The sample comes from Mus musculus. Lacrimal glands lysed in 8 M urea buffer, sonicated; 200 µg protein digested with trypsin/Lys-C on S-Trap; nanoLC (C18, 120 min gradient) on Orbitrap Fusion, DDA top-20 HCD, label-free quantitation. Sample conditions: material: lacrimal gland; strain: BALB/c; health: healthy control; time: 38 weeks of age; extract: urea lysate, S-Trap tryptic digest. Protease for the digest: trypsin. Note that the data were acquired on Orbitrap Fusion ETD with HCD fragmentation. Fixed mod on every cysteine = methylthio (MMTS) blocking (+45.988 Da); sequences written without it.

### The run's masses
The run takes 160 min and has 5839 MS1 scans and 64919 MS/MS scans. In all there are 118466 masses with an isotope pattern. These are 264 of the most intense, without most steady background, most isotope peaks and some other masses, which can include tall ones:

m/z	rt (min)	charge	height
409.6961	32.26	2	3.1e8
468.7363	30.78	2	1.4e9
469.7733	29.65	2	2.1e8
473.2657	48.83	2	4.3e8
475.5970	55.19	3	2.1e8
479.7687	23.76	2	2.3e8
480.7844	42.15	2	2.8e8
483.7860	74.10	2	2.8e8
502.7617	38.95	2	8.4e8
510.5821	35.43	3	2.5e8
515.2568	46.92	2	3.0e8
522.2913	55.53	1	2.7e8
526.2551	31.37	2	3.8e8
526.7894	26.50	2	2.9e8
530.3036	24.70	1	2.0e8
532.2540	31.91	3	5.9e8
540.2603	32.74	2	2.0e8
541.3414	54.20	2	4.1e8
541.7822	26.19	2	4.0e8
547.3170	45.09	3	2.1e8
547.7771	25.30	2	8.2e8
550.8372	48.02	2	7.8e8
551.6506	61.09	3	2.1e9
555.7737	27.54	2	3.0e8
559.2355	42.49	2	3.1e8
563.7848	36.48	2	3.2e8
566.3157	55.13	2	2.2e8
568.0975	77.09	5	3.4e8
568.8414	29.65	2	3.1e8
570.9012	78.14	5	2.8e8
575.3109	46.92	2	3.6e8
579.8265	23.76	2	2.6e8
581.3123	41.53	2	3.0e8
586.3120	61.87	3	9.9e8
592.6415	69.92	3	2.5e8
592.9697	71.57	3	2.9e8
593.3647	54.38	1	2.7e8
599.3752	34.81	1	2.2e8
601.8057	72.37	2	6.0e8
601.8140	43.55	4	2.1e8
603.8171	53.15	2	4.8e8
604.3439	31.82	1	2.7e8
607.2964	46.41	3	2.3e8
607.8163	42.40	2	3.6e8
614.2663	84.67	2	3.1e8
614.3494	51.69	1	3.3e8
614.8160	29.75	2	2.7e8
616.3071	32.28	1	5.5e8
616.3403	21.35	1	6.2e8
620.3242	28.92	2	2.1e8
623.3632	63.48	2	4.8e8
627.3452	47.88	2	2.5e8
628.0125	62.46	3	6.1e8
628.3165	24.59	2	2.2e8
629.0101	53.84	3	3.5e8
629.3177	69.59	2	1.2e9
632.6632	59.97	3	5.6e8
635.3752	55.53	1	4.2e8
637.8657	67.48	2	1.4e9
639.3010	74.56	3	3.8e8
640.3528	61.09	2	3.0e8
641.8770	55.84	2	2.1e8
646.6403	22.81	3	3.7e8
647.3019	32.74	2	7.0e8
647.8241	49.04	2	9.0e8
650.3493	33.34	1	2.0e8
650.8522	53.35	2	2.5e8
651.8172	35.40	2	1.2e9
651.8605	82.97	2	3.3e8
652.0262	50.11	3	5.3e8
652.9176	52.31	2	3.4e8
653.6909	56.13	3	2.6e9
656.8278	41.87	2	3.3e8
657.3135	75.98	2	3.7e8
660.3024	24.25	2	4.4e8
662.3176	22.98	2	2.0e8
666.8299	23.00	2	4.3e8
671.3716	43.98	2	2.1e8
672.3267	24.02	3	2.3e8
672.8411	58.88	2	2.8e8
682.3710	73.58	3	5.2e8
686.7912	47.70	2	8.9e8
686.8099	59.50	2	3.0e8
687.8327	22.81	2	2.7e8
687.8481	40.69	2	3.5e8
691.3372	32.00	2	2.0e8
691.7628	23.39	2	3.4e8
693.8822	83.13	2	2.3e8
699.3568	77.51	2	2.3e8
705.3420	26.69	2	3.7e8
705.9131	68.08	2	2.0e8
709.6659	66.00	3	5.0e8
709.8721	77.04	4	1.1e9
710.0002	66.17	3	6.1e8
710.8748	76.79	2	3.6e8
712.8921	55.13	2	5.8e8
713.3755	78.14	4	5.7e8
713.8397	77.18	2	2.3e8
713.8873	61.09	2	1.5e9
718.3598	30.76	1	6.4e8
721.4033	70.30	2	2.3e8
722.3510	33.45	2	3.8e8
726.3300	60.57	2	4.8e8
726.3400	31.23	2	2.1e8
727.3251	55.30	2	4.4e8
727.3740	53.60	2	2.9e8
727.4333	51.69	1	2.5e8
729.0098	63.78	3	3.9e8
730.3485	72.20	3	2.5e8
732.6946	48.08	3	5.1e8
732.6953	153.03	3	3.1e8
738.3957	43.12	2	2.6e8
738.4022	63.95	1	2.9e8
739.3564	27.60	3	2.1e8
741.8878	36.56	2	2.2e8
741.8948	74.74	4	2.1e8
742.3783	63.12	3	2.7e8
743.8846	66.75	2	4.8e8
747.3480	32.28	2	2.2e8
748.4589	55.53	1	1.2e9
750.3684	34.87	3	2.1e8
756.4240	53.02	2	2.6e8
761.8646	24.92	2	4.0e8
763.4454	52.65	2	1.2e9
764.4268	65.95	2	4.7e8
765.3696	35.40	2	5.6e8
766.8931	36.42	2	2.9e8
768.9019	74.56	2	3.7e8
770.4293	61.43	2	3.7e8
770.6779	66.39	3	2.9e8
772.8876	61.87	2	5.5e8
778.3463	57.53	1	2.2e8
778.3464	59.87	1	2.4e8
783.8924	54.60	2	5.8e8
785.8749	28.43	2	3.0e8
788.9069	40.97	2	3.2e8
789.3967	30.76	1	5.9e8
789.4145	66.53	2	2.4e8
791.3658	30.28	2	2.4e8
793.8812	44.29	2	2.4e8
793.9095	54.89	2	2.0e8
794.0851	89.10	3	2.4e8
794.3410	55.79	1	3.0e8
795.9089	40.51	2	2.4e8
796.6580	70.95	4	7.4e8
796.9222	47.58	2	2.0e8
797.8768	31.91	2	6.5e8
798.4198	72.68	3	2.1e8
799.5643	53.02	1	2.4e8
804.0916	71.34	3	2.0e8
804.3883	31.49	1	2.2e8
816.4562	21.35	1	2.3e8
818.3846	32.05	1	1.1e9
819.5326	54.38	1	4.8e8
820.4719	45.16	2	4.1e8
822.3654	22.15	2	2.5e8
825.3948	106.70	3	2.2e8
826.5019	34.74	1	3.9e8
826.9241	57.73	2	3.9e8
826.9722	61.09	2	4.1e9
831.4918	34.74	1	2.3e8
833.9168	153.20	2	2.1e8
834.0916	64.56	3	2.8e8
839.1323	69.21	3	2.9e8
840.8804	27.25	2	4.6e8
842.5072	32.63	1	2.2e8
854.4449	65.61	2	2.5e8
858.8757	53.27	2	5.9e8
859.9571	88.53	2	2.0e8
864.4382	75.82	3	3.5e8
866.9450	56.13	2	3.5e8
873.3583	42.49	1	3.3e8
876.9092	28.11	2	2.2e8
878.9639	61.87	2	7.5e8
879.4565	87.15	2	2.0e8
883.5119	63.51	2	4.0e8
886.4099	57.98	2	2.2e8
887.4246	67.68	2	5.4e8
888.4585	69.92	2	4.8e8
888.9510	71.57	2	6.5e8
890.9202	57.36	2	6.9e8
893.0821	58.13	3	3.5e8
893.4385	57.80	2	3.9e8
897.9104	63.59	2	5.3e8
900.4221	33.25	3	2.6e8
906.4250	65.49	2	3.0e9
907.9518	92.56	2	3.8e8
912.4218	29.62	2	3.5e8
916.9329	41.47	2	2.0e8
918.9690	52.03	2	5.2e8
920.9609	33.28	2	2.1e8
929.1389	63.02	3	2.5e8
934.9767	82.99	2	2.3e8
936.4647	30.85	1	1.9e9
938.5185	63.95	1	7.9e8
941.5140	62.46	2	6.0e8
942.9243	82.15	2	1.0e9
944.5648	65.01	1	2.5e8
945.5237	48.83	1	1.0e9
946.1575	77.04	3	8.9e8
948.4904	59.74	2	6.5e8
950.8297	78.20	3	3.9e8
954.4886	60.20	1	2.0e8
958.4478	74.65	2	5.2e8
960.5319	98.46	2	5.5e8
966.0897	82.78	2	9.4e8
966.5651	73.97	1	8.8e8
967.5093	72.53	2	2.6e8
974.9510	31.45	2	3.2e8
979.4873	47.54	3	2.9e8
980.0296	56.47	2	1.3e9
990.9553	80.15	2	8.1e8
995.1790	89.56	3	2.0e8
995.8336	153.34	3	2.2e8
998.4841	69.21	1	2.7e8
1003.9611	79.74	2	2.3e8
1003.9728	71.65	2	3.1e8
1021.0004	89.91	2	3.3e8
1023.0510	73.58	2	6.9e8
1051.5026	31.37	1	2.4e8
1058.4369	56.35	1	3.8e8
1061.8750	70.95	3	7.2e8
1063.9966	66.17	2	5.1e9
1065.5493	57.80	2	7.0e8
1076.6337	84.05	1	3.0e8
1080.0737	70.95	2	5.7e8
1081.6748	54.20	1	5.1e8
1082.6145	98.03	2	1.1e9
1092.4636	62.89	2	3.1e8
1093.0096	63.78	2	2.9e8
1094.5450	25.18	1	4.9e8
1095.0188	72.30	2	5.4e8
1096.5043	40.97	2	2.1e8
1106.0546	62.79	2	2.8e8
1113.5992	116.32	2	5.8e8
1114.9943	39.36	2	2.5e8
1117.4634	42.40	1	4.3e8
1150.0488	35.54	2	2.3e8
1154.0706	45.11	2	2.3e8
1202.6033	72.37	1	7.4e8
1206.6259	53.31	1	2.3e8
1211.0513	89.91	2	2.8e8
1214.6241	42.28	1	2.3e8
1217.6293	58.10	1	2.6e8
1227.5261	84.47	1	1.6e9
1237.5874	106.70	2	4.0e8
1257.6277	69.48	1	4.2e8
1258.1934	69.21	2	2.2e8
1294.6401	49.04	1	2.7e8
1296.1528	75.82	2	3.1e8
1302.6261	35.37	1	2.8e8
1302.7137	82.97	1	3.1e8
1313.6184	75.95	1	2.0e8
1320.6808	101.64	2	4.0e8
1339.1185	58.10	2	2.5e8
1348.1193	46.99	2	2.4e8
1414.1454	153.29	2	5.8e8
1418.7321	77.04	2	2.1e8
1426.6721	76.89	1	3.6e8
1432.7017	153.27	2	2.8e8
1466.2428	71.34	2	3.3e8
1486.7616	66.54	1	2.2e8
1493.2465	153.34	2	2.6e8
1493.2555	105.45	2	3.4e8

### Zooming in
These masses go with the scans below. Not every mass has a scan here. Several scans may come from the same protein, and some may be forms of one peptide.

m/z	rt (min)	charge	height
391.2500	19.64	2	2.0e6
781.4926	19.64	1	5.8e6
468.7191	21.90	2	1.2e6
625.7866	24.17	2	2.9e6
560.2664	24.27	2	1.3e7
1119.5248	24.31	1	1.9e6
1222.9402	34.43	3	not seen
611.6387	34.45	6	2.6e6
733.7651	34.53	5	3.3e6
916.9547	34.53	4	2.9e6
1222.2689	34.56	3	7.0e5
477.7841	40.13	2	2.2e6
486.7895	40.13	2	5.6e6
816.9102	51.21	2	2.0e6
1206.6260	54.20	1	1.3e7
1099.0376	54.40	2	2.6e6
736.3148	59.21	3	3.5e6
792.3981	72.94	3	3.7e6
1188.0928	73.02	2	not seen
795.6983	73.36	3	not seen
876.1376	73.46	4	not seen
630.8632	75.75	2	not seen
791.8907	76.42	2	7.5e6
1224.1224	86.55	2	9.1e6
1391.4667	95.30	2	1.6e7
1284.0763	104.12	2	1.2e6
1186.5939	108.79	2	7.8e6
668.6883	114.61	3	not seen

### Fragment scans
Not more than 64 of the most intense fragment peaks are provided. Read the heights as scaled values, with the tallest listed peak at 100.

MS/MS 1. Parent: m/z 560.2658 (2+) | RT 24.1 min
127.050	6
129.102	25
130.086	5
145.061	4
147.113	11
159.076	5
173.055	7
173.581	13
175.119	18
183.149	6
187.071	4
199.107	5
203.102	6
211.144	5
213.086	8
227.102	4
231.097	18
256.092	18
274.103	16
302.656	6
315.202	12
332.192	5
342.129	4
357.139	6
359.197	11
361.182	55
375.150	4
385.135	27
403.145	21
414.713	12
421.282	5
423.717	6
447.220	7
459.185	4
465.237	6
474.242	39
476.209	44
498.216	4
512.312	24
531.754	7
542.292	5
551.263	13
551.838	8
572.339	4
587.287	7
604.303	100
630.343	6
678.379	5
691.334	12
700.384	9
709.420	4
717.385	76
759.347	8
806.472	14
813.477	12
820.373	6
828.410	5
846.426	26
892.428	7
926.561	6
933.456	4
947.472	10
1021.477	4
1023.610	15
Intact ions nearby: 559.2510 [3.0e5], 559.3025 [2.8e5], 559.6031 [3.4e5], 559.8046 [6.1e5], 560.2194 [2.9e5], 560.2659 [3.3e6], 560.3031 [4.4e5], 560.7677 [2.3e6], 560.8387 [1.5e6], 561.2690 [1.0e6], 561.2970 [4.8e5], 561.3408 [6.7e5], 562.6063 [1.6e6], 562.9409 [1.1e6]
Ranked matches:
1. GDTEIKDGER	very high, 99%
Protein: Coatomer subunit beta' (Copb2, O55029)
Identified fragments: 175.119 y1+, 361.182 y3+, 476.209 y4+, 604.303 y5+, 302.656 y5++, 717.385 y6+, 359.197 y6++, 846.426 y7+, 423.717 y7++, 947.472 y8+, 474.242 y8++, 531.754 y9++, 173.055 b2+, 274.103 b3+, 403.145 b4+, 759.347 b7+, 459.185 y4-NH3+, 828.410 y7-H2O+, 414.713 y7-H2O++, 465.237 y8-H2O++, 256.092 b3-H2O+, 385.135 b4-H2O+, 498.216 b5-H2O+, 145.061 a2+, 375.150 a4+, 551.263 p-H2O++, 159.076 int(GE-CO), 187.071 int(GE), 203.102 int(TE-CO), 213.086 int(TE-H2O), 231.097 int(TE)

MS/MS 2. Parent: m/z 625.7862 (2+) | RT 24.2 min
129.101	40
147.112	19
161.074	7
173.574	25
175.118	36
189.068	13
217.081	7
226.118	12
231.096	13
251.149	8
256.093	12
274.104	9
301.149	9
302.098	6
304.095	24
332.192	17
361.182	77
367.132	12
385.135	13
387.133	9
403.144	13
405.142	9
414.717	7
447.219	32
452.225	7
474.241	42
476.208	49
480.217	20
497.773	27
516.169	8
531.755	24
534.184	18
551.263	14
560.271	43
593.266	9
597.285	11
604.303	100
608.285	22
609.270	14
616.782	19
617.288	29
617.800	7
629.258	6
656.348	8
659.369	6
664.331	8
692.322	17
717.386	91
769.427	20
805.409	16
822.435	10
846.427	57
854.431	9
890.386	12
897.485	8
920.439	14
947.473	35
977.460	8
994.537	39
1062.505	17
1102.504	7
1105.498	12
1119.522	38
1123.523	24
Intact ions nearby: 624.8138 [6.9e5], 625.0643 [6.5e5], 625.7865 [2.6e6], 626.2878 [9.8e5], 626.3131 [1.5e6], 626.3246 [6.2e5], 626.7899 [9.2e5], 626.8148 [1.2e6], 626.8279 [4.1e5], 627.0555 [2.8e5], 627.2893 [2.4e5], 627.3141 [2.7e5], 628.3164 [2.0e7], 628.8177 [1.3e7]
Compared with scan 1, this peptide measures about 131.04 Da heavier. Shared peaks include that scan's y3+, y4+, y5+, y6+, y7+, y8+, y8++ and y9++. Shifted by that mass: scan 1's b2+ to 304.095 (b3+ here), b3+ to 405.142 (b4+ here), b4+ to 534.184 (b5+ here), b7+ to 890.386 (b8+ here).
Ranked matches:
1. MGDTEIKDGER	very high, 99%
Protein: Coatomer subunit beta' (Copb2, O55029)
Identified fragments: 175.118 y1+, 361.182 y3+, 476.208 y4+, 604.303 y5+, 717.386 y6+, 846.427 y7+, 947.473 y8+, 474.241 y8++, 1062.505 y9+, 531.755 y9++, 1119.522 y10+, 189.068 b2+, 304.095 b3+, 405.142 b4+, 534.184 b5+, 890.386 b8+, 414.717 y7-H2O++, 1102.504 y10-NH3+, 551.263 y10-H2O++, 387.133 b4-H2O+, 516.169 b5-H2O+, 629.258 b6-H2O+, 161.074 a2+, 616.782 p-H2O++, 217.081 int(DT), 231.096 int(TE), 256.093 int(GDT-H2O), 274.104 int(GDT), 301.149 int(KDG), 302.098 int(DGE), 403.144 int(GDTE), 617.288 p-H2O++ iso1

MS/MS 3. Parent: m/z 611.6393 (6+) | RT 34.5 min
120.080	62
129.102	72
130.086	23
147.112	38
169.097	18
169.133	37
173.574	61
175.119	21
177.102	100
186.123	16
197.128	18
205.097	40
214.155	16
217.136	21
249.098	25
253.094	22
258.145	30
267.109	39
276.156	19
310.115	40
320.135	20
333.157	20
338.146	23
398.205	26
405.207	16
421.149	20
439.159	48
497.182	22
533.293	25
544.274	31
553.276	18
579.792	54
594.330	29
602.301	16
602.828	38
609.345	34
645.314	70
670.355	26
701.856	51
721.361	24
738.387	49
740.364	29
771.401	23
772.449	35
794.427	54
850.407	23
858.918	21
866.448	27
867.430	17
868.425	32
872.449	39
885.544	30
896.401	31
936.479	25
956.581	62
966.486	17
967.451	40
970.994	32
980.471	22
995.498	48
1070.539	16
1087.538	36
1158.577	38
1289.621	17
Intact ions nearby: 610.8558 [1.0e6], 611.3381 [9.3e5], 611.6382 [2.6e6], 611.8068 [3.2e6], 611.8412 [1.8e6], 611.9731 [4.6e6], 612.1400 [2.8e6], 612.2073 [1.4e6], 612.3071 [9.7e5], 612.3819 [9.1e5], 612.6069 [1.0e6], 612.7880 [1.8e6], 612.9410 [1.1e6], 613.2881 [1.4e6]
Ranked matches:
1. GFQPSRPTAQQEPDGKPASSPVIMASQTTHKEEK	high, 90%
Protein: Coatomer subunit beta' (Copb2, O55029)
Identified fragments: 147.112 y1+, 276.156 y2+, 533.293 y4+, 670.355 y5+, 771.401 y6+, 872.449 y7+, 1087.538 y9+, 544.274 y9++, 1158.577 y10+, 579.792 y10++, 1289.621 y11+, 645.314 y11++, 701.856 y12++, 970.994 y18++, 205.097 b2+, 333.157 b3+, 1070.539 b10+, 129.102 y1-H2O+, 130.086 y1-NH3+, 258.145 y2-H2O+, 177.102 a2+, 398.205 int(PTAQ), 120.080 imm F

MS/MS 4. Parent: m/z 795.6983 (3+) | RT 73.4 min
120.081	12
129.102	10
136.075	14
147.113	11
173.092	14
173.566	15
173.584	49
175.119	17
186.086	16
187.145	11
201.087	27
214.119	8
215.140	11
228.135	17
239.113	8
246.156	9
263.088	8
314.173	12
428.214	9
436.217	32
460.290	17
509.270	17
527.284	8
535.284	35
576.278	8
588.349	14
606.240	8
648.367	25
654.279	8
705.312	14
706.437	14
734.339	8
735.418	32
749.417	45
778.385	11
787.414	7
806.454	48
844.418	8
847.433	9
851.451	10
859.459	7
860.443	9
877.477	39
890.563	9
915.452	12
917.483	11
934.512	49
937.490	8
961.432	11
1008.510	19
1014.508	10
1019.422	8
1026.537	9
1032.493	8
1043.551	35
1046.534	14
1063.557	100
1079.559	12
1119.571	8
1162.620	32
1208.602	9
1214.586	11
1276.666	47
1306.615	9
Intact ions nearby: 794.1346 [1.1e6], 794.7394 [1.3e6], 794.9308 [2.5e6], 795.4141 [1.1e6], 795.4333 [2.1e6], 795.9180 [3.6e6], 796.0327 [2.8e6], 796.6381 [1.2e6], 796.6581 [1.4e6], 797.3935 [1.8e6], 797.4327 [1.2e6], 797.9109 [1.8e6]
Ranked matches:
1. MMSQQVQQSEEAMQTLVSSSR	very high, 99%
Protein: Vesicle transport protein SEC20 (Bnip1, Q6QD59)
Identified fragments: 175.119 y1+, 436.217 y4+, 535.284 y5+, 648.367 y6+, 749.417 y7+, 877.477 y8+, 1008.510 y9+, 1079.559 y10+, 1208.602 y11+, 263.088 b2+, 606.240 b5+, 705.312 b6+, 961.432 b8+, 859.459 y8-H2O+, 860.443 y8-NH3+
Apparently also in the isolation window: EAINVEQAFQTIAR [z=2] - 201.087 b2+, 246.156 y2+, 314.173 b3+, 428.214 b4+, 460.290 y4+, 527.284 b5+, 588.349 y5+, 735.418 y6+, 806.454 y7+, 934.512 y8+, 1063.557 y9+, 1162.620 y10+, 1276.666 y11+

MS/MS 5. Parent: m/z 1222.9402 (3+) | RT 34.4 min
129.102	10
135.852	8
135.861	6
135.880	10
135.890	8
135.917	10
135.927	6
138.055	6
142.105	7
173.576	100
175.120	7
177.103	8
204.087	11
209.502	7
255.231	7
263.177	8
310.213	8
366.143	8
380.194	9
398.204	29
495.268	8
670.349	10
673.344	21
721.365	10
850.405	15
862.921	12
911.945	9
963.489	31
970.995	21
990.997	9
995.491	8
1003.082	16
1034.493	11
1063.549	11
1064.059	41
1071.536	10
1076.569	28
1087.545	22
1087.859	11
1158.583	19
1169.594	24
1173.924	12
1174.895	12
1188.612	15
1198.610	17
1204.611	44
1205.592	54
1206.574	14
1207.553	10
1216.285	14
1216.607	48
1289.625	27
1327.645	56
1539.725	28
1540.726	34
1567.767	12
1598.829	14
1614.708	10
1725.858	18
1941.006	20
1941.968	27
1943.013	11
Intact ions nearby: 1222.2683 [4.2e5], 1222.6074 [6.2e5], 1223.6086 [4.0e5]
Ranked matches:
1. GFQPSRPTAQQEPDGKPASSPVIMASQTTHKEEK picked at isotope +2	high, 90%
Protein: Coatomer subunit beta' (Copb2, O55029)
Identified fragments: 670.349 y5+, 1087.545 y9+, 1158.583 y10+, 1289.625 y11+, 1598.829 y14+, 970.995 y18++, 1063.549 y20++, 1169.594 y22++, 673.344 b6+, 1198.610 b11+, 1327.645 b12+, 1539.725 b14+, 862.921 b16++, 1188.612 b23++, 129.102 y1-H2O+, 177.103 a2+, 1216.285 p-H2O+++, 1216.607 p-NH3+++, 310.213 int(PVI), 398.204 int(PTAQ), 1064.059 y20++ iso1, 1540.726 b14+ iso1

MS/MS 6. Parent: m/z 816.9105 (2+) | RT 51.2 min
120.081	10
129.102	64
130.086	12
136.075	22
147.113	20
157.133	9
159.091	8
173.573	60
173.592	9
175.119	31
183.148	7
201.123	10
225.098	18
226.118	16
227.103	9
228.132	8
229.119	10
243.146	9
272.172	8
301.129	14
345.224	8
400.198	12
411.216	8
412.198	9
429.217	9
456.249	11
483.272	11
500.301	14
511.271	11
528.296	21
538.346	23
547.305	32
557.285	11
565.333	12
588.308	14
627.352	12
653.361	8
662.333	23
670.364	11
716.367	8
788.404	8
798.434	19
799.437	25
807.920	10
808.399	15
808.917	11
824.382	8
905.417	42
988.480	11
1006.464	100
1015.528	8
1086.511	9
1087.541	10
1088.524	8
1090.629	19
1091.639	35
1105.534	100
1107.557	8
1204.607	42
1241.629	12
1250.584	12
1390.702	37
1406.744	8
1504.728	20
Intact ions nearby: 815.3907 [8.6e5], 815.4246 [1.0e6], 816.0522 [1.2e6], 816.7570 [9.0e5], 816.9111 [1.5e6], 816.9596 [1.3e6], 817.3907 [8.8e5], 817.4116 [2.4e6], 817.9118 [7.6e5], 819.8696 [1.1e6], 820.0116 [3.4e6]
Ranked matches:
1. KNWVVTGADDMQIR	very high, 99%
Protein: Coatomer subunit beta' (Copb2, O55029)
Identified fragments: 175.119 y1+, 547.305 y4+, 662.333 y5+, 905.417 y8+, 1006.464 y9+, 1105.534 y10+, 1204.607 y11+, 1390.702 y12+, 1504.728 y13+, 243.146 b2+, 528.296 b4+, 1086.511 b10+, 1088.524 y10-NH3+, 226.118 b2-NH3+, 411.216 b3-H2O+, 412.198 b3-NH3+, 511.271 b4-NH3+, 500.301 a4+, 807.920 p-H2O++, 808.399 p-NH3++, 201.123 int(VT), 301.129 int(NW), 400.198 int(NWV), 159.091 imm W

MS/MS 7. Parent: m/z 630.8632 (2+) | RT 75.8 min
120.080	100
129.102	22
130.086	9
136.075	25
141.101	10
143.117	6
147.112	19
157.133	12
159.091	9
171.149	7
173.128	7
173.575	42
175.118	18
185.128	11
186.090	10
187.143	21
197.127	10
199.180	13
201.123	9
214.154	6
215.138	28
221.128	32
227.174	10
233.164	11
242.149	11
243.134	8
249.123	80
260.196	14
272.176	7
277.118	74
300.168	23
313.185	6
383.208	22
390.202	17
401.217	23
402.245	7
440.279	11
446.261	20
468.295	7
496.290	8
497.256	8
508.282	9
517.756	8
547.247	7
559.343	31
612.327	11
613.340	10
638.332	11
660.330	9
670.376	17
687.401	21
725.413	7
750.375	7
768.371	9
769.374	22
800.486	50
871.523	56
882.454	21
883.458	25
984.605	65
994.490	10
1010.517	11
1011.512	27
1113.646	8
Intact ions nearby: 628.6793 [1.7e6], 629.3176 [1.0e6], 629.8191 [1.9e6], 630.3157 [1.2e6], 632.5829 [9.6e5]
Ranked matches:
1. FELALQLGELK	very high, 99%
Protein: Coatomer subunit beta' (Copb2, O55029)
Identified fragments: 147.112 y1+, 260.196 y2+, 446.261 y4+, 559.343 y5+, 687.401 y6+, 800.486 y7+, 871.523 y8+, 984.605 y9+, 1113.646 y10+, 277.118 b2+, 390.202 b3+, 129.102 y1-H2O+, 130.086 y1-NH3+, 670.376 y6-NH3+, 249.123 a2+, 157.133 int(LA-CO), 185.128 int(LA), 214.154 int(LQ-CO), 215.138 int(EL-CO), 242.149 int(LQ), 243.134 int(EL), 313.185 int(ALQ), 120.080 imm F

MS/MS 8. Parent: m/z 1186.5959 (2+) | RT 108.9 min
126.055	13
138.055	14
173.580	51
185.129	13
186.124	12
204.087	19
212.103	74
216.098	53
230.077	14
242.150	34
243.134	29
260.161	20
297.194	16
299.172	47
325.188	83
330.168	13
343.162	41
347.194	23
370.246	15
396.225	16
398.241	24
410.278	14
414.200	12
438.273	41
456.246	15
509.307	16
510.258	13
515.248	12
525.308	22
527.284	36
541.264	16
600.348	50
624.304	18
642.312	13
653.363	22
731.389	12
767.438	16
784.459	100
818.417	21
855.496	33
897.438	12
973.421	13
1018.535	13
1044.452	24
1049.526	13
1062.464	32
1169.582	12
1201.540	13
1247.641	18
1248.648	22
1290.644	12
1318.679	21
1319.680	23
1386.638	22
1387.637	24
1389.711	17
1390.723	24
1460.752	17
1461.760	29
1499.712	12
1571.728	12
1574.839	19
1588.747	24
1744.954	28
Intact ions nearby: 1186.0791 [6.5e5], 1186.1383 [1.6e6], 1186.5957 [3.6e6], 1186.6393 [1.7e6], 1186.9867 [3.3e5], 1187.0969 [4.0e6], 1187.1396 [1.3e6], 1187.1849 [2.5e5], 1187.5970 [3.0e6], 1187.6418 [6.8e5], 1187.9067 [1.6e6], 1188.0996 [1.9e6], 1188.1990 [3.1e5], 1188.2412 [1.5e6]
Ranked matches:
1. ALNVEPDGTGLTCSLAPNILSQL	high, 90%
Protein: Peroxiredoxin-5, mitochondrial (Prdx5, P99029)
Identified fragments: 260.161 y2+, 347.194 y3+, 784.459 y7+, 855.496 y8+, 185.129 b2+, 299.172 b3+, 398.241 b4+, 527.284 b5+, 897.438 b9+, 1588.747 b16+, 242.150 y2-H2O+, 243.134 y2-NH3+, 330.168 y3-NH3+, 767.438 y7-NH3+, 510.258 b5-NH3+, 1049.526 b11-H2O+, 370.246 a4+, 216.098 int(GTG), 325.188 int(PNI), 343.162 int(NVE), 396.225 int(LAPN), 438.273 int(PNIL), 456.246 int(LNVE), 525.308 int(PNILS), 541.264 int(PDGTGL), 653.363 int(PNILSQ)

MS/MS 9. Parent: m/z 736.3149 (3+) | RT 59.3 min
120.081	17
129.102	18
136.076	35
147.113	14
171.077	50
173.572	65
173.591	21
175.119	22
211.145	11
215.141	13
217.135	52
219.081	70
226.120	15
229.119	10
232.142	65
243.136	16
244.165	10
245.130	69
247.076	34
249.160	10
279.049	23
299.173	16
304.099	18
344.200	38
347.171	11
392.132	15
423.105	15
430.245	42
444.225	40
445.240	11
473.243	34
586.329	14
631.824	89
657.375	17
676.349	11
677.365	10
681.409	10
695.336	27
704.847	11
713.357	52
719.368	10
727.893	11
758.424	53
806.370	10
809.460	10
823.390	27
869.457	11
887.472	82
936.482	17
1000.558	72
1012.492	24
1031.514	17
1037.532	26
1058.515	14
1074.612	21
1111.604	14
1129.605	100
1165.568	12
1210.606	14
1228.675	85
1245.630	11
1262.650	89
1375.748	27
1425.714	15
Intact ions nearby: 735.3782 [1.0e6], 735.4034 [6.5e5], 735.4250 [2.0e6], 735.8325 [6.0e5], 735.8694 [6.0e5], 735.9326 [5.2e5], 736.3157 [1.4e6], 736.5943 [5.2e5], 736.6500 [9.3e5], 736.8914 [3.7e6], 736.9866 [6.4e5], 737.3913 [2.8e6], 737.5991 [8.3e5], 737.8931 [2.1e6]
Ranked matches:
1. DMGSCEIYPQTIQHNPN(deam)GR	very high, 99%
Protein: Coatomer subunit beta' (Copb2, O55029)
Identified fragments: 175.119 y1+, 232.142 y2+, 347.171 y3+, 444.225 y4+, 695.336 y6+, 823.390 y7+, 936.482 y8+, 1037.532 y9+, 1165.568 y10+, 1262.650 y11+, 631.824 y11++, 1425.714 y12+, 713.357 y12++, 247.076 b2+, 304.099 b3+, 806.370 y7-NH3+, 1245.630 y11-NH3+, 704.847 y12-NH3++, 219.081 a2+, 392.132 int(CEI), 423.105 int(GSCE), 136.076 imm Y

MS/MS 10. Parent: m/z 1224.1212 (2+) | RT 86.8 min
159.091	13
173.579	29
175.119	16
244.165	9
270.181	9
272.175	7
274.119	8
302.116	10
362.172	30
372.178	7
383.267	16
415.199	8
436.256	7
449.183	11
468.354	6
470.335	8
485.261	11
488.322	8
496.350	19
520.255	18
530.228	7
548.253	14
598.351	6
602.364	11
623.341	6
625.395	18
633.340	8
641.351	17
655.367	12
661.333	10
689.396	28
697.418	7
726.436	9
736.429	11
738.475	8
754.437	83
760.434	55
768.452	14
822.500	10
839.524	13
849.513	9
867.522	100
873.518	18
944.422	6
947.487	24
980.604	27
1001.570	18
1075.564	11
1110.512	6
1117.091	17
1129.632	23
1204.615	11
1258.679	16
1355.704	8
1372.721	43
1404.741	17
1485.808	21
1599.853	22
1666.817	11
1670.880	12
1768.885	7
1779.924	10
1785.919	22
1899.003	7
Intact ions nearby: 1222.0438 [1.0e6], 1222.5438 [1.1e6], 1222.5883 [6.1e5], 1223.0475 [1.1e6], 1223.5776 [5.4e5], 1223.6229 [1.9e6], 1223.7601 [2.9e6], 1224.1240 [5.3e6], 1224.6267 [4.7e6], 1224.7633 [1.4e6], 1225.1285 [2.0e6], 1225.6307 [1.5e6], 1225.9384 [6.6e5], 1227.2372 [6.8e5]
Ranked matches:
1. VFDWIDANLNEQQIASNTLVR picked at isotope +1	high, 90%
Protein: Eukaryotic translation initiation factor 4 gamma 1 (Eif4g1, Q6NZJ6)
Identified fragments: 175.119 y1+, 488.322 y4+, 602.364 y5+, 689.396 y6+, 760.434 y7+, 873.518 y8+, 1001.570 y9+, 1129.632 y10+, 1258.679 y11+, 1372.721 y12+, 1485.808 y13+, 1599.853 y14+, 1670.880 y15+, 1785.919 y16+, 1899.003 y17+, 362.172 b3+, 548.253 b4+, 661.333 b5+, 1355.704 y12-NH3+, 1768.885 y16-NH3+, 944.422 b8-NH3+, 520.255 a4+, 633.340 a5+, 415.199 int(DWI), 449.183 int(FDW), 530.228 int(DWID), 159.091 imm W

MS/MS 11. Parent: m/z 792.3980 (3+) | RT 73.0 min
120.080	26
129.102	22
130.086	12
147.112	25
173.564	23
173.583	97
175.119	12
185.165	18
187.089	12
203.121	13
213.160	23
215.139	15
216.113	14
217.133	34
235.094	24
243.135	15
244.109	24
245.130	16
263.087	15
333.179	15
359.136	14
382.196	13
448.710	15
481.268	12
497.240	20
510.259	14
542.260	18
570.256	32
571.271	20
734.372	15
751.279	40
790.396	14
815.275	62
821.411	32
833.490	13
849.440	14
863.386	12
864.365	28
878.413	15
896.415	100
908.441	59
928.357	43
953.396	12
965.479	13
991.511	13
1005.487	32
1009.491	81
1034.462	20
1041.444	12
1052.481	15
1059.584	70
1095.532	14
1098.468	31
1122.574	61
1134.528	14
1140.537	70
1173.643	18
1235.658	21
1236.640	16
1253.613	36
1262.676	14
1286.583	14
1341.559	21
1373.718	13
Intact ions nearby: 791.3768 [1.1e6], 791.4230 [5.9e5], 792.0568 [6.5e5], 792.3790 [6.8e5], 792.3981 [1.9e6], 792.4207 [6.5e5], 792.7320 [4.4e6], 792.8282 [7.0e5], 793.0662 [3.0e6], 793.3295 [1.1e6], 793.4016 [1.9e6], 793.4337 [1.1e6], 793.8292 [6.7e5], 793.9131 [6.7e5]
Ranked matches:
1. CIAVHPTQPFILTSSDDMLIK	very high, 99%
Protein: Coatomer subunit beta' (Copb2, O55029)
Identified fragments: 147.112 y1+, 734.372 y6+, 821.411 y7+, 908.441 y8+, 1009.491 y9+, 1122.574 y10+, 1235.658 y11+, 263.087 b2+, 570.256 b5+, 896.415 b8+, 448.710 b8++, 497.240 b9++, 1140.537 b10+, 1253.613 b11+, 129.102 y1-H2O+, 130.086 y1-NH3+, 235.094 a2+, 542.260 a5+, 120.080 imm F

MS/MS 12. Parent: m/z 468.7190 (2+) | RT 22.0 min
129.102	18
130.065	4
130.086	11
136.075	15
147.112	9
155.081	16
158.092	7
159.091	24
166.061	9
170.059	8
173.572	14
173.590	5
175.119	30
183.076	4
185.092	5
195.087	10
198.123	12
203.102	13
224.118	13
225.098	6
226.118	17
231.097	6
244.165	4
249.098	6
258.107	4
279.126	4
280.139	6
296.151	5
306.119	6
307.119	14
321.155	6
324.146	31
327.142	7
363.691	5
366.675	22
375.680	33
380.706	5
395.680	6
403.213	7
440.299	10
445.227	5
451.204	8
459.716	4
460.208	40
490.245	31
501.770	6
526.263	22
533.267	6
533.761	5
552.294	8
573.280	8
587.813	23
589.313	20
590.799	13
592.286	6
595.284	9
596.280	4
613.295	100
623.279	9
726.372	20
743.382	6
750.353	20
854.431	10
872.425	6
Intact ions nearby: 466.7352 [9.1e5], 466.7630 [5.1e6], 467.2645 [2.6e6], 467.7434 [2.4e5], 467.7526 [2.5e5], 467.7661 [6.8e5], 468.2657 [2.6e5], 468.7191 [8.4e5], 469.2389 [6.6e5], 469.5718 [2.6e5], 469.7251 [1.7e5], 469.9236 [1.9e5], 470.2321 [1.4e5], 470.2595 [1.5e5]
Ranked matches:
1. WHSSTYR	high, 95%
Protein: Coatomer subunit beta' (Copb2, O55029)
Identified fragments: 175.119 y1+, 526.263 y4+, 613.295 y5+, 750.353 y6+, 375.680 y6++, 324.146 b2+, 158.092 y1-NH3+, 321.155 y2-NH3+, 595.284 y5-H2O+, 366.675 y6-H2O++, 296.151 a2+, 459.716 p-H2O++, 460.208 p-NH3++, 225.098 int(HS), 136.075 imm Y, 159.091 imm W

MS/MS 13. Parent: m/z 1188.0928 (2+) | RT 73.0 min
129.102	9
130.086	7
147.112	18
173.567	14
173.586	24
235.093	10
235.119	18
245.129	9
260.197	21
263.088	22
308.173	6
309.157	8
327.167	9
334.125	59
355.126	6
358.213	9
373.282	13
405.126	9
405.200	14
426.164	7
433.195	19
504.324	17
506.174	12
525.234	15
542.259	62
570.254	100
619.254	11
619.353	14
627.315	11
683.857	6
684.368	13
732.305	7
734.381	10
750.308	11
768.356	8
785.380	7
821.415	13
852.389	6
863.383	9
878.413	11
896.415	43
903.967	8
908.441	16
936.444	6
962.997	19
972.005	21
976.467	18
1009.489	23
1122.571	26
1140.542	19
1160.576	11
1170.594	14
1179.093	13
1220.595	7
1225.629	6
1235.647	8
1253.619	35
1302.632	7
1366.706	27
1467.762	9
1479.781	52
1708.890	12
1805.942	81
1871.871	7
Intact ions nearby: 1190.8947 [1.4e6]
Same neutral mass as scan 11, in a different charge state and at about the same time. The peaks in common include that scan's b11+, y1+, y6+, y7+, y8+, y9+, y10+ and y11+.
Ranked matches:
1. CIAVHPTQPFILTSSDDMLIK	very high, 99%
Protein: Coatomer subunit beta' (Copb2, O55029)
Identified fragments: 147.112 y1+, 260.197 y2+, 373.282 y3+, 504.324 y4+, 619.353 y5+, 734.381 y6+, 821.415 y7+, 908.441 y8+, 1009.489 y9+, 1122.571 y10+, 1235.647 y11+, 1479.781 y13+, 1708.890 y15+, 1805.942 y16+, 972.005 y17++, 263.088 b2+, 334.125 b3+, 433.195 b4+, 570.254 b5+, 768.356 b7+, 896.415 b8+, 1140.542 b10+, 1253.619 b11+, 627.315 b11++, 1366.706 b12+, 683.857 b12++, 1467.762 b13+, 1871.871 b17+, 936.444 b17++, 129.102 y1-H2O+, 130.086 y1-NH3+, 962.997 y17-H2O++, 878.413 b8-H2O+, 235.093 a2+, 405.200 a4+, 542.259 a5+, 1225.629 a11+, 1179.093 p-H2O++, 235.119 int(HP), 245.129 int(PF), 308.173 int(AVH), 309.157 int(PTQ-H2O), 327.167 int(PTQ), 358.213 int(PFI), 405.126 int(SSDD)

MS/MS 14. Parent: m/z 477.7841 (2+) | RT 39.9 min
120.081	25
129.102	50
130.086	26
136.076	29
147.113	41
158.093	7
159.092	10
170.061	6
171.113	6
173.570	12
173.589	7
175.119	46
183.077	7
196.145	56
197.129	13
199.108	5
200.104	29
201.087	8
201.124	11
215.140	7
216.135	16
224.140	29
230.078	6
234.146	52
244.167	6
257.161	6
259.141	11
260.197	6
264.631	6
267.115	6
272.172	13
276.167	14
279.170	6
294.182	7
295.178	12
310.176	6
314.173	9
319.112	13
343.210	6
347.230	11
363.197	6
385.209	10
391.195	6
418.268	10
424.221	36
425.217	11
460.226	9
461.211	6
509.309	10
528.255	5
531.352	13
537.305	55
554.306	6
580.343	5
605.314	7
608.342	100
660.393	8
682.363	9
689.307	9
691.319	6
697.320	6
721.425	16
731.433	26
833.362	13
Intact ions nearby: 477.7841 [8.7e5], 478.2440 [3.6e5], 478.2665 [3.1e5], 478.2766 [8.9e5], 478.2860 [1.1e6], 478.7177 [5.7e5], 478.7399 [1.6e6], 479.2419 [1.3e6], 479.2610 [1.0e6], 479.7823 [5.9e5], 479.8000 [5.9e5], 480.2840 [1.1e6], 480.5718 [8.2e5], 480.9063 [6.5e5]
Ranked matches: unassigned

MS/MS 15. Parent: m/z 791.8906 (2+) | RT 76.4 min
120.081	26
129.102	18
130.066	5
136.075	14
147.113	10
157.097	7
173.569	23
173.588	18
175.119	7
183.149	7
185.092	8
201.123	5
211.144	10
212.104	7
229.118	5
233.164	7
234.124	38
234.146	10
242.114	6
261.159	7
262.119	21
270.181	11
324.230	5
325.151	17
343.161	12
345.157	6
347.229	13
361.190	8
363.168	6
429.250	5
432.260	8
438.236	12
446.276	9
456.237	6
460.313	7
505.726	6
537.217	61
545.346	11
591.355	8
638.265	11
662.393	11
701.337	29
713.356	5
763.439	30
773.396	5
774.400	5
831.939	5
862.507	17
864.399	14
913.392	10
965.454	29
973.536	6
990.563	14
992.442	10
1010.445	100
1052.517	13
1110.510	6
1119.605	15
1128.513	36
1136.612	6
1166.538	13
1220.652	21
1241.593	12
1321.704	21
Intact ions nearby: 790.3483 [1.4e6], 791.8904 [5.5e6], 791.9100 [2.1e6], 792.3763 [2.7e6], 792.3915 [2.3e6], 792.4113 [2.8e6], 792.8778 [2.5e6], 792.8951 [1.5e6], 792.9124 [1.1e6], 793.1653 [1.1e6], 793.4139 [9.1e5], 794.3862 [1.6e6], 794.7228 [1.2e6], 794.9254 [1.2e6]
Ranked matches:
1. GVLFGVPGAFTPGCSK	very high, 99%
Protein: Peroxiredoxin-5, mitochondrial (Prdx5, P99029)
Identified fragments: 147.113 y1+, 234.146 y2+, 537.217 y5+, 638.265 y6+, 913.392 y9+, 1010.445 y10+, 505.726 y10++, 1166.538 y12+, 157.097 b2+, 270.181 b3+, 992.442 y10-H2O+, 129.102 a2+, 120.081 imm F

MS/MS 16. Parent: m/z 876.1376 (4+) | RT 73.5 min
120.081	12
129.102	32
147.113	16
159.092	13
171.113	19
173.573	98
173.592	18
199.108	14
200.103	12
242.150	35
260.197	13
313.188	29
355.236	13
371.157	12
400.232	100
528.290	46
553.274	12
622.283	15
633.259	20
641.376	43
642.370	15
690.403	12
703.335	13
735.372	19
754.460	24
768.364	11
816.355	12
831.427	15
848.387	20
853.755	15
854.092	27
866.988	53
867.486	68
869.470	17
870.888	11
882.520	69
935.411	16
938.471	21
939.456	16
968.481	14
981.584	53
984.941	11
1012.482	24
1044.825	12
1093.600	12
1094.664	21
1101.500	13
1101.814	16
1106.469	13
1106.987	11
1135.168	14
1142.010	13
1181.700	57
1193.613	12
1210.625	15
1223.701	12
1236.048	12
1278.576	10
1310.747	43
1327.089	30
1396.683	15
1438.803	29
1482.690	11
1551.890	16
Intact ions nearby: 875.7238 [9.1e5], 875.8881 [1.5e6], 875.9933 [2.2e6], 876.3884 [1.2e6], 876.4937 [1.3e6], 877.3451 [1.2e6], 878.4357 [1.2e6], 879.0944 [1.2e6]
Ranked matches:
1. PTGDFDSKPSWADQVEEEGEDDKCVTSELLK picked at isotope +1	very high, 99%
Protein: Eukaryotic translation initiation factor 3 subunit G (Eif3g, Q9Z1D1)
Identified fragments: 147.113 y1+, 260.197 y2+, 690.403 y6+, 938.471 y8+, 1482.690 y13+, 870.888 y15++, 935.411 y16++, 984.941 y17++, 1106.469 y19++, 1142.010 y20++, 1278.576 y22++, 1327.089 y23++, 1101.500 y29+++, 1135.168 y30+++, 199.108 b2+, 371.157 b4+, 633.259 b6+, 848.387 b8+, 129.102 y1-H2O+, 171.113 a2+, 313.188 int(SKP), 120.081 imm F, 159.092 imm W

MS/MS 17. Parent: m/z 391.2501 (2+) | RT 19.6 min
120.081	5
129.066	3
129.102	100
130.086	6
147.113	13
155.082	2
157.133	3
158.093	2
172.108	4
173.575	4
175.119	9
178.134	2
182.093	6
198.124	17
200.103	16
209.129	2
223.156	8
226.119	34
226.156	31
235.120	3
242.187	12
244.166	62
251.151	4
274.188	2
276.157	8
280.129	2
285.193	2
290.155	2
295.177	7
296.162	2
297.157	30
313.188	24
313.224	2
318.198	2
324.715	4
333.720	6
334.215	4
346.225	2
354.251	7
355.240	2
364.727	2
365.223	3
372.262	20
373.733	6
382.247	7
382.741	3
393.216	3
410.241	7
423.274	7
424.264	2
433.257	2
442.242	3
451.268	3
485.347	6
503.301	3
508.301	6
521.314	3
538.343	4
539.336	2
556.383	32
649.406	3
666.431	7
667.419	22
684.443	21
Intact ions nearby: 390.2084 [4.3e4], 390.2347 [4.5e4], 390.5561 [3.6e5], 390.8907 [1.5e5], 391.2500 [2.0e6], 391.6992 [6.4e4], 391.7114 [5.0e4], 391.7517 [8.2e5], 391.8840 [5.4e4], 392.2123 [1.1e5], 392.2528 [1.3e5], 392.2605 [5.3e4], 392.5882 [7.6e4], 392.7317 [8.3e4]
Ranked matches:
1. PQAIKPK	high, 90%
Identified fragments: 147.113 y1+, 244.166 y2+, 372.262 y3+, 485.347 y4+, 556.383 y5+, 684.443 y6+, 226.119 b2+, 297.157 b3+, 410.241 b4+, 318.198 b6++, 129.102 y1-H2O+, 130.086 y1-NH3+, 226.156 y2-H2O+, 354.251 y3-H2O+, 667.419 y6-NH3+, 334.215 y6-NH3++, 280.129 b3-NH3+, 393.216 b4-NH3+, 521.314 b5-NH3+, 198.124 a2+, 382.247 p-H2O++, 382.741 p-NH3++, 172.108 int(QA-CO), 200.103 int(QA), 242.187 int(IK), 313.188 int(QAI), 313.224 int(AIK)

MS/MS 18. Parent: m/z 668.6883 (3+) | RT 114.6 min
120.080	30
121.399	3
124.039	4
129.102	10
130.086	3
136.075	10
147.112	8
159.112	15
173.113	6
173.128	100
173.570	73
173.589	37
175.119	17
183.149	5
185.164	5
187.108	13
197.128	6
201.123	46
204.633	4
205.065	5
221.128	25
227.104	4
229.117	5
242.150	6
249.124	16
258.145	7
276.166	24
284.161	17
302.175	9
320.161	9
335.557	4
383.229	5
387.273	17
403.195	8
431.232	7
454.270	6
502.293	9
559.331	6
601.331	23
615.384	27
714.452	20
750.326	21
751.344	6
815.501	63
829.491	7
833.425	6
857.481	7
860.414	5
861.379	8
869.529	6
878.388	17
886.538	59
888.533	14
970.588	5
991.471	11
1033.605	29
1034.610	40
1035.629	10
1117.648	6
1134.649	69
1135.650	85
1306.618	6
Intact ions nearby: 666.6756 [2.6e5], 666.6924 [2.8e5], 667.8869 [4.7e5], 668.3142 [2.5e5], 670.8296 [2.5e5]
Ranked matches:
1. SVATLILDSLLQCPIDTR	high, 90%
Protein: Actin-related protein 10 (Actr10, Q9QZB7)
Identified fragments: 175.119 y1+, 276.166 y2+, 601.331 y5+, 750.326 y6+, 878.388 y7+, 991.471 y8+, 1306.618 y11+, 187.108 b2+, 258.145 b3+, 454.270 b5-H2O+, 159.112 a2+
Apparently also in the isolation window: TVTFATVIDIVR [z=2] - 201.123 b2+, 387.273 y3+, 615.384 y5+, 714.452 y6+, 815.501 y7+, 886.538 y8+, 1033.605 y9+, 1134.649 y10+

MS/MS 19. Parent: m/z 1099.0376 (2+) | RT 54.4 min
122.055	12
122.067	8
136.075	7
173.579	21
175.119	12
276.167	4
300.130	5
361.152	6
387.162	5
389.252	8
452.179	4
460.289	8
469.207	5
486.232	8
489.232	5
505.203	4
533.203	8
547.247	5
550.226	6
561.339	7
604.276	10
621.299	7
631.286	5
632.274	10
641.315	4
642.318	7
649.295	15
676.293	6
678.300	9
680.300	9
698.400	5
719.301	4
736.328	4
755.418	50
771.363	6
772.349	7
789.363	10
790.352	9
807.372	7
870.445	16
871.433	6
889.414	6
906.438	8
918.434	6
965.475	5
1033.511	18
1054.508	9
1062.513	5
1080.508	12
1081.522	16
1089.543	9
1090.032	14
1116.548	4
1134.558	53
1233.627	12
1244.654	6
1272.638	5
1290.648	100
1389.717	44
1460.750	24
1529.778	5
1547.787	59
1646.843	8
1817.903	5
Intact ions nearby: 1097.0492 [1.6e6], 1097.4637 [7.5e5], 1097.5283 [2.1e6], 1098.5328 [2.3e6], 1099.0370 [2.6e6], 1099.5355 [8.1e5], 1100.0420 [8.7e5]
Ranked matches:
1. FTASSSSGMVPKLPAGKM(ox)NN(deam)R	low, 40%
2. GCRAISLGGGASSRVLADGM(ox)TR	very low, 15%
Protein: Neurexin-3 (Nrxn3, Q6P9K9), if the peptide is right
Identified fragments (first sequence): 175.119 y1+, 736.328 y6+, 807.372 y7+, 1529.778 y14+, 1646.843 b17+, 387.162 y3-NH3+, 719.301 y6-NH3+, 790.352 y7-NH3+, 1090.032 p-H2O++

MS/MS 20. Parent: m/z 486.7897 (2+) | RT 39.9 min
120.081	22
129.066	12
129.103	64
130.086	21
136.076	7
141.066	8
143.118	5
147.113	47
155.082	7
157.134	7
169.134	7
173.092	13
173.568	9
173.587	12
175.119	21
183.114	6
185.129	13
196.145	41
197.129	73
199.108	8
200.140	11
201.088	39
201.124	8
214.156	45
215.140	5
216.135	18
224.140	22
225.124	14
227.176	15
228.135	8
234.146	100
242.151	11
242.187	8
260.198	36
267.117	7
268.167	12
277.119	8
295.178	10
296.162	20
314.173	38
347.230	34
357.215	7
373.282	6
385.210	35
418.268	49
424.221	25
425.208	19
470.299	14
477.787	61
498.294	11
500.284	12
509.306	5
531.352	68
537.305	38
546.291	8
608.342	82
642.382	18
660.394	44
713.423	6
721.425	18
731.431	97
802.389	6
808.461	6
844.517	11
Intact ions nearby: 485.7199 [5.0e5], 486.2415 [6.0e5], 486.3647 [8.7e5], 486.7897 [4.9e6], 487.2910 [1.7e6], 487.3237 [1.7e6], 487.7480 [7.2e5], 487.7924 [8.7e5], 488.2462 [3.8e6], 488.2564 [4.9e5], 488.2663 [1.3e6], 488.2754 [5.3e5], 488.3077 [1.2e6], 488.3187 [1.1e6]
Ranked matches:
1. QLAELAISK	very high, 99%
Protein: Coatomer subunit beta' (Copb2, O55029)
Identified fragments: 147.113 y1+, 234.146 y2+, 347.230 y3+, 418.268 y4+, 531.352 y5+, 660.394 y6+, 731.431 y7+, 844.517 y8+, 242.151 b2+, 129.103 y1-H2O+, 130.086 y1-NH3+, 216.135 y2-H2O+, 201.124 y4-NH3++, 642.382 y6-H2O+, 713.423 y7-H2O+, 357.215 y7-H2O++, 224.140 b2-H2O+, 225.124 b2-NH3+, 295.178 b3-H2O+, 296.162 b3-NH3+, 424.221 b4-H2O+, 425.208 b4-NH3+, 537.305 b5-H2O+, 608.342 b6-H2O+, 721.425 b7-H2O+, 808.461 b8-H2O+, 214.156 a2+, 477.787 p-H2O++, 157.134 int(LA-CO), 173.092 int(AE-CO), 185.129 int(LA), 201.088 int(AE), 314.173 int(LAE), 385.210 int(AELA)

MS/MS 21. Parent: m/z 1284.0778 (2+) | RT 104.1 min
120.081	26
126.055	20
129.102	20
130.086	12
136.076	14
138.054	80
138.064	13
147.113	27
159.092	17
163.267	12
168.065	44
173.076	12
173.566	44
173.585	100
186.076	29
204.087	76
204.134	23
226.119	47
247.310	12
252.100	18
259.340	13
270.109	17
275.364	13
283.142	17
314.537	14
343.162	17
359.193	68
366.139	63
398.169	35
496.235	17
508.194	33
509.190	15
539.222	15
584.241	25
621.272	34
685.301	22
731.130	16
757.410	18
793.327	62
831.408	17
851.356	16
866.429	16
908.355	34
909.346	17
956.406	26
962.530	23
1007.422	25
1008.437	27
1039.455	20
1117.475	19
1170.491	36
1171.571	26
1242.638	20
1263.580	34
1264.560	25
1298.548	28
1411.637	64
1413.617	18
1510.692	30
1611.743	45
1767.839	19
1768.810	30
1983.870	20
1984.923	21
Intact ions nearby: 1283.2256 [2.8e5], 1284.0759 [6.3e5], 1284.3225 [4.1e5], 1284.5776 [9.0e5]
Ranked matches:
1. DGPQWTDGVTVLQYVDGDLCPDK	very high, 99%
Protein: Cation-independent mannose-6-phosphate receptor (Igf2r, Q07113)
Identified fragments: 147.113 y1+, 359.193 y3+, 508.194 y4+, 621.272 y5+, 793.327 y7+, 908.355 y8+, 1007.422 y9+, 1170.491 y10+, 1298.548 y11+, 1411.637 y12+, 1510.692 y13+, 1611.743 y14+, 1767.839 y16+, 1983.870 y18+, 270.109 b3+, 398.169 b4+, 584.241 b5+, 685.301 b6+, 956.406 b9+, 129.102 y1-H2O+, 130.086 y1-NH3+, 252.100 b3-H2O+, 1039.455 b10-H2O+, 226.119 int(PQ), 283.142 int(GPQ), 136.076 imm Y, 159.092 imm W

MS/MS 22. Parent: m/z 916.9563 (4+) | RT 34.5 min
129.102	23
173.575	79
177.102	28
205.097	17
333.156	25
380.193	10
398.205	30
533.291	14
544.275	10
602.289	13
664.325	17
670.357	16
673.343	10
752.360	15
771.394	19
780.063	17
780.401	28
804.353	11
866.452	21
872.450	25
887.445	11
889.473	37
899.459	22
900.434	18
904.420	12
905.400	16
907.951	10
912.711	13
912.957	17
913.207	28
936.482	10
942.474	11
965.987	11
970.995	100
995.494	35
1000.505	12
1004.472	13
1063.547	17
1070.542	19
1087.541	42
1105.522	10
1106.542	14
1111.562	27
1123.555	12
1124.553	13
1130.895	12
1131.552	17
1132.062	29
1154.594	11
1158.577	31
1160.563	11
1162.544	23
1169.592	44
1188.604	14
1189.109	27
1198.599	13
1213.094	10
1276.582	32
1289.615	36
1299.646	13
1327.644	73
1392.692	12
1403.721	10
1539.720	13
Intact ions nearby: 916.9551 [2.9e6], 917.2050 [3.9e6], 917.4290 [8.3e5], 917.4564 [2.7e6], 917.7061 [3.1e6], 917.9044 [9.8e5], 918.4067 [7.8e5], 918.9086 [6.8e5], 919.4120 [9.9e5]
Same neutral mass as scan 3, in a different charge state and at about the same time. The peaks in common include that scan's y5+, y6+, y7+, y9+, y9++, y10+, y11+ and y18++.
Ranked matches:
1. GFQPSRPTAQQEPDGKPASSPVIMASQTTHKEEK	very high, 99%
Protein: Coatomer subunit beta' (Copb2, O55029)
Identified fragments: 533.291 y4+, 670.357 y5+, 771.394 y6+, 872.450 y7+, 1000.505 y8+, 1087.541 y9+, 544.275 y9++, 1158.577 y10+, 1289.615 y11+, 970.995 y18++, 1063.547 y20++, 1169.592 y22++, 780.063 y22+++, 1111.562 y31+++, 205.097 b2+, 333.156 b3+, 673.343 b6+, 942.474 b9+, 1070.542 b10+, 1198.599 b11+, 1327.644 b12+, 664.325 b12++, 1539.720 b14+, 1132.062 b22++, 1188.604 b23++, 129.102 y1-H2O+, 1123.555 b22-NH3++, 177.102 a2+, 1299.646 a12+, 912.711 p-NH3++++, 398.205 int(PTAQ), 780.401 y22+++ iso1, 912.957 p-NH3++++ iso1, 913.207 p-NH3++++ iso2, 1189.109 b23++ iso1

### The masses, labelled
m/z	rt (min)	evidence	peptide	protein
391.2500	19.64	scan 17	PQAIKPK	-
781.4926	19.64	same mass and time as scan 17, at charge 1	PQAIKPK	-
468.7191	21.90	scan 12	WHSSTYR	Copb2
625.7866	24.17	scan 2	MGDTEIKDGER	Copb2
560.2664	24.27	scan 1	GDTEIKDGER	Copb2
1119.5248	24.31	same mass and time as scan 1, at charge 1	GDTEIKDGER	Copb2
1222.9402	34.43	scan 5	GFQPSRPTAQQEPDGKPASSPVIMASQTTHKEEK picked at isotope +2	Copb2
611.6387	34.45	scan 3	GFQPSRPTAQQEPDGKPASSPVIMASQTTHKEEK	Copb2
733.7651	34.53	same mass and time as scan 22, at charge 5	GFQPSRPTAQQEPDGKPASSPVIMASQTTHKEEK	Copb2
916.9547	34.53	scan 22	GFQPSRPTAQQEPDGKPASSPVIMASQTTHKEEK	Copb2
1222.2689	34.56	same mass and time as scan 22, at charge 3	GFQPSRPTAQQEPDGKPASSPVIMASQTTHKEEK	Copb2
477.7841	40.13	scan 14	no label	-
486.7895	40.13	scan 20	QLAELAISK	Copb2
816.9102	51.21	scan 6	KNWVVTGADDMQIR	Copb2
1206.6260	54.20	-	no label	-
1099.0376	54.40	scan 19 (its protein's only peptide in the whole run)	FTASSSSGMVPKLPAGKM(ox)NN(deam)R (only a guess)	Nrxn3, if the peptide is right (rests on one peptide)
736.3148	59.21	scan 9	DMGSCEIYPQTIQHNPN(deam)GR	Copb2
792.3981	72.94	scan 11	CIAVHPTQPFILTSSDDMLIK	Copb2
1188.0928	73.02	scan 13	CIAVHPTQPFILTSSDDMLIK	Copb2
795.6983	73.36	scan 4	MMSQQVQQSEEAMQTLVSSSR	Bnip1
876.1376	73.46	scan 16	PTGDFDSKPSWADQVEEEGEDDKCVTSELLK picked at isotope +1	Eif3g
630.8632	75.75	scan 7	FELALQLGELK	Copb2
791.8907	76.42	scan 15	GVLFGVPGAFTPGCSK	Prdx5
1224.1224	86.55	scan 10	VFDWIDANLNEQQIASNTLVR picked at isotope +1	Eif4g1
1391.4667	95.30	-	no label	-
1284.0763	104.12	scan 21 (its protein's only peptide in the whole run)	DGPQWTDGVTVLQYVDGDLCPDK	Igf2r (rests on one peptide)
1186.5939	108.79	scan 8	ALNVEPDGTGLTCSLAPNILSQL	Prdx5
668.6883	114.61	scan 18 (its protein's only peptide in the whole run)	SVATLILDSLLQCPIDTR	Actr10 (rests on one peptide)

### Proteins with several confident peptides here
- Scans 1, 2, 3, 5, 6, 7, 9, 11, 12, 13, 20 and 22: 9 peptides of Coatomer subunit beta' (Copb2, O55029). These scans cover residues 69-82, 104-124, 256-262, 330-340, 347-365, 645-655, 672-680 and 841-874 of its 905 residues.
- Scans 8 and 15: 2 peptides of Peroxiredoxin-5, mitochondrial (Prdx5, P99029). These scans cover residues 83-98 and 188-210 of its 210 residues.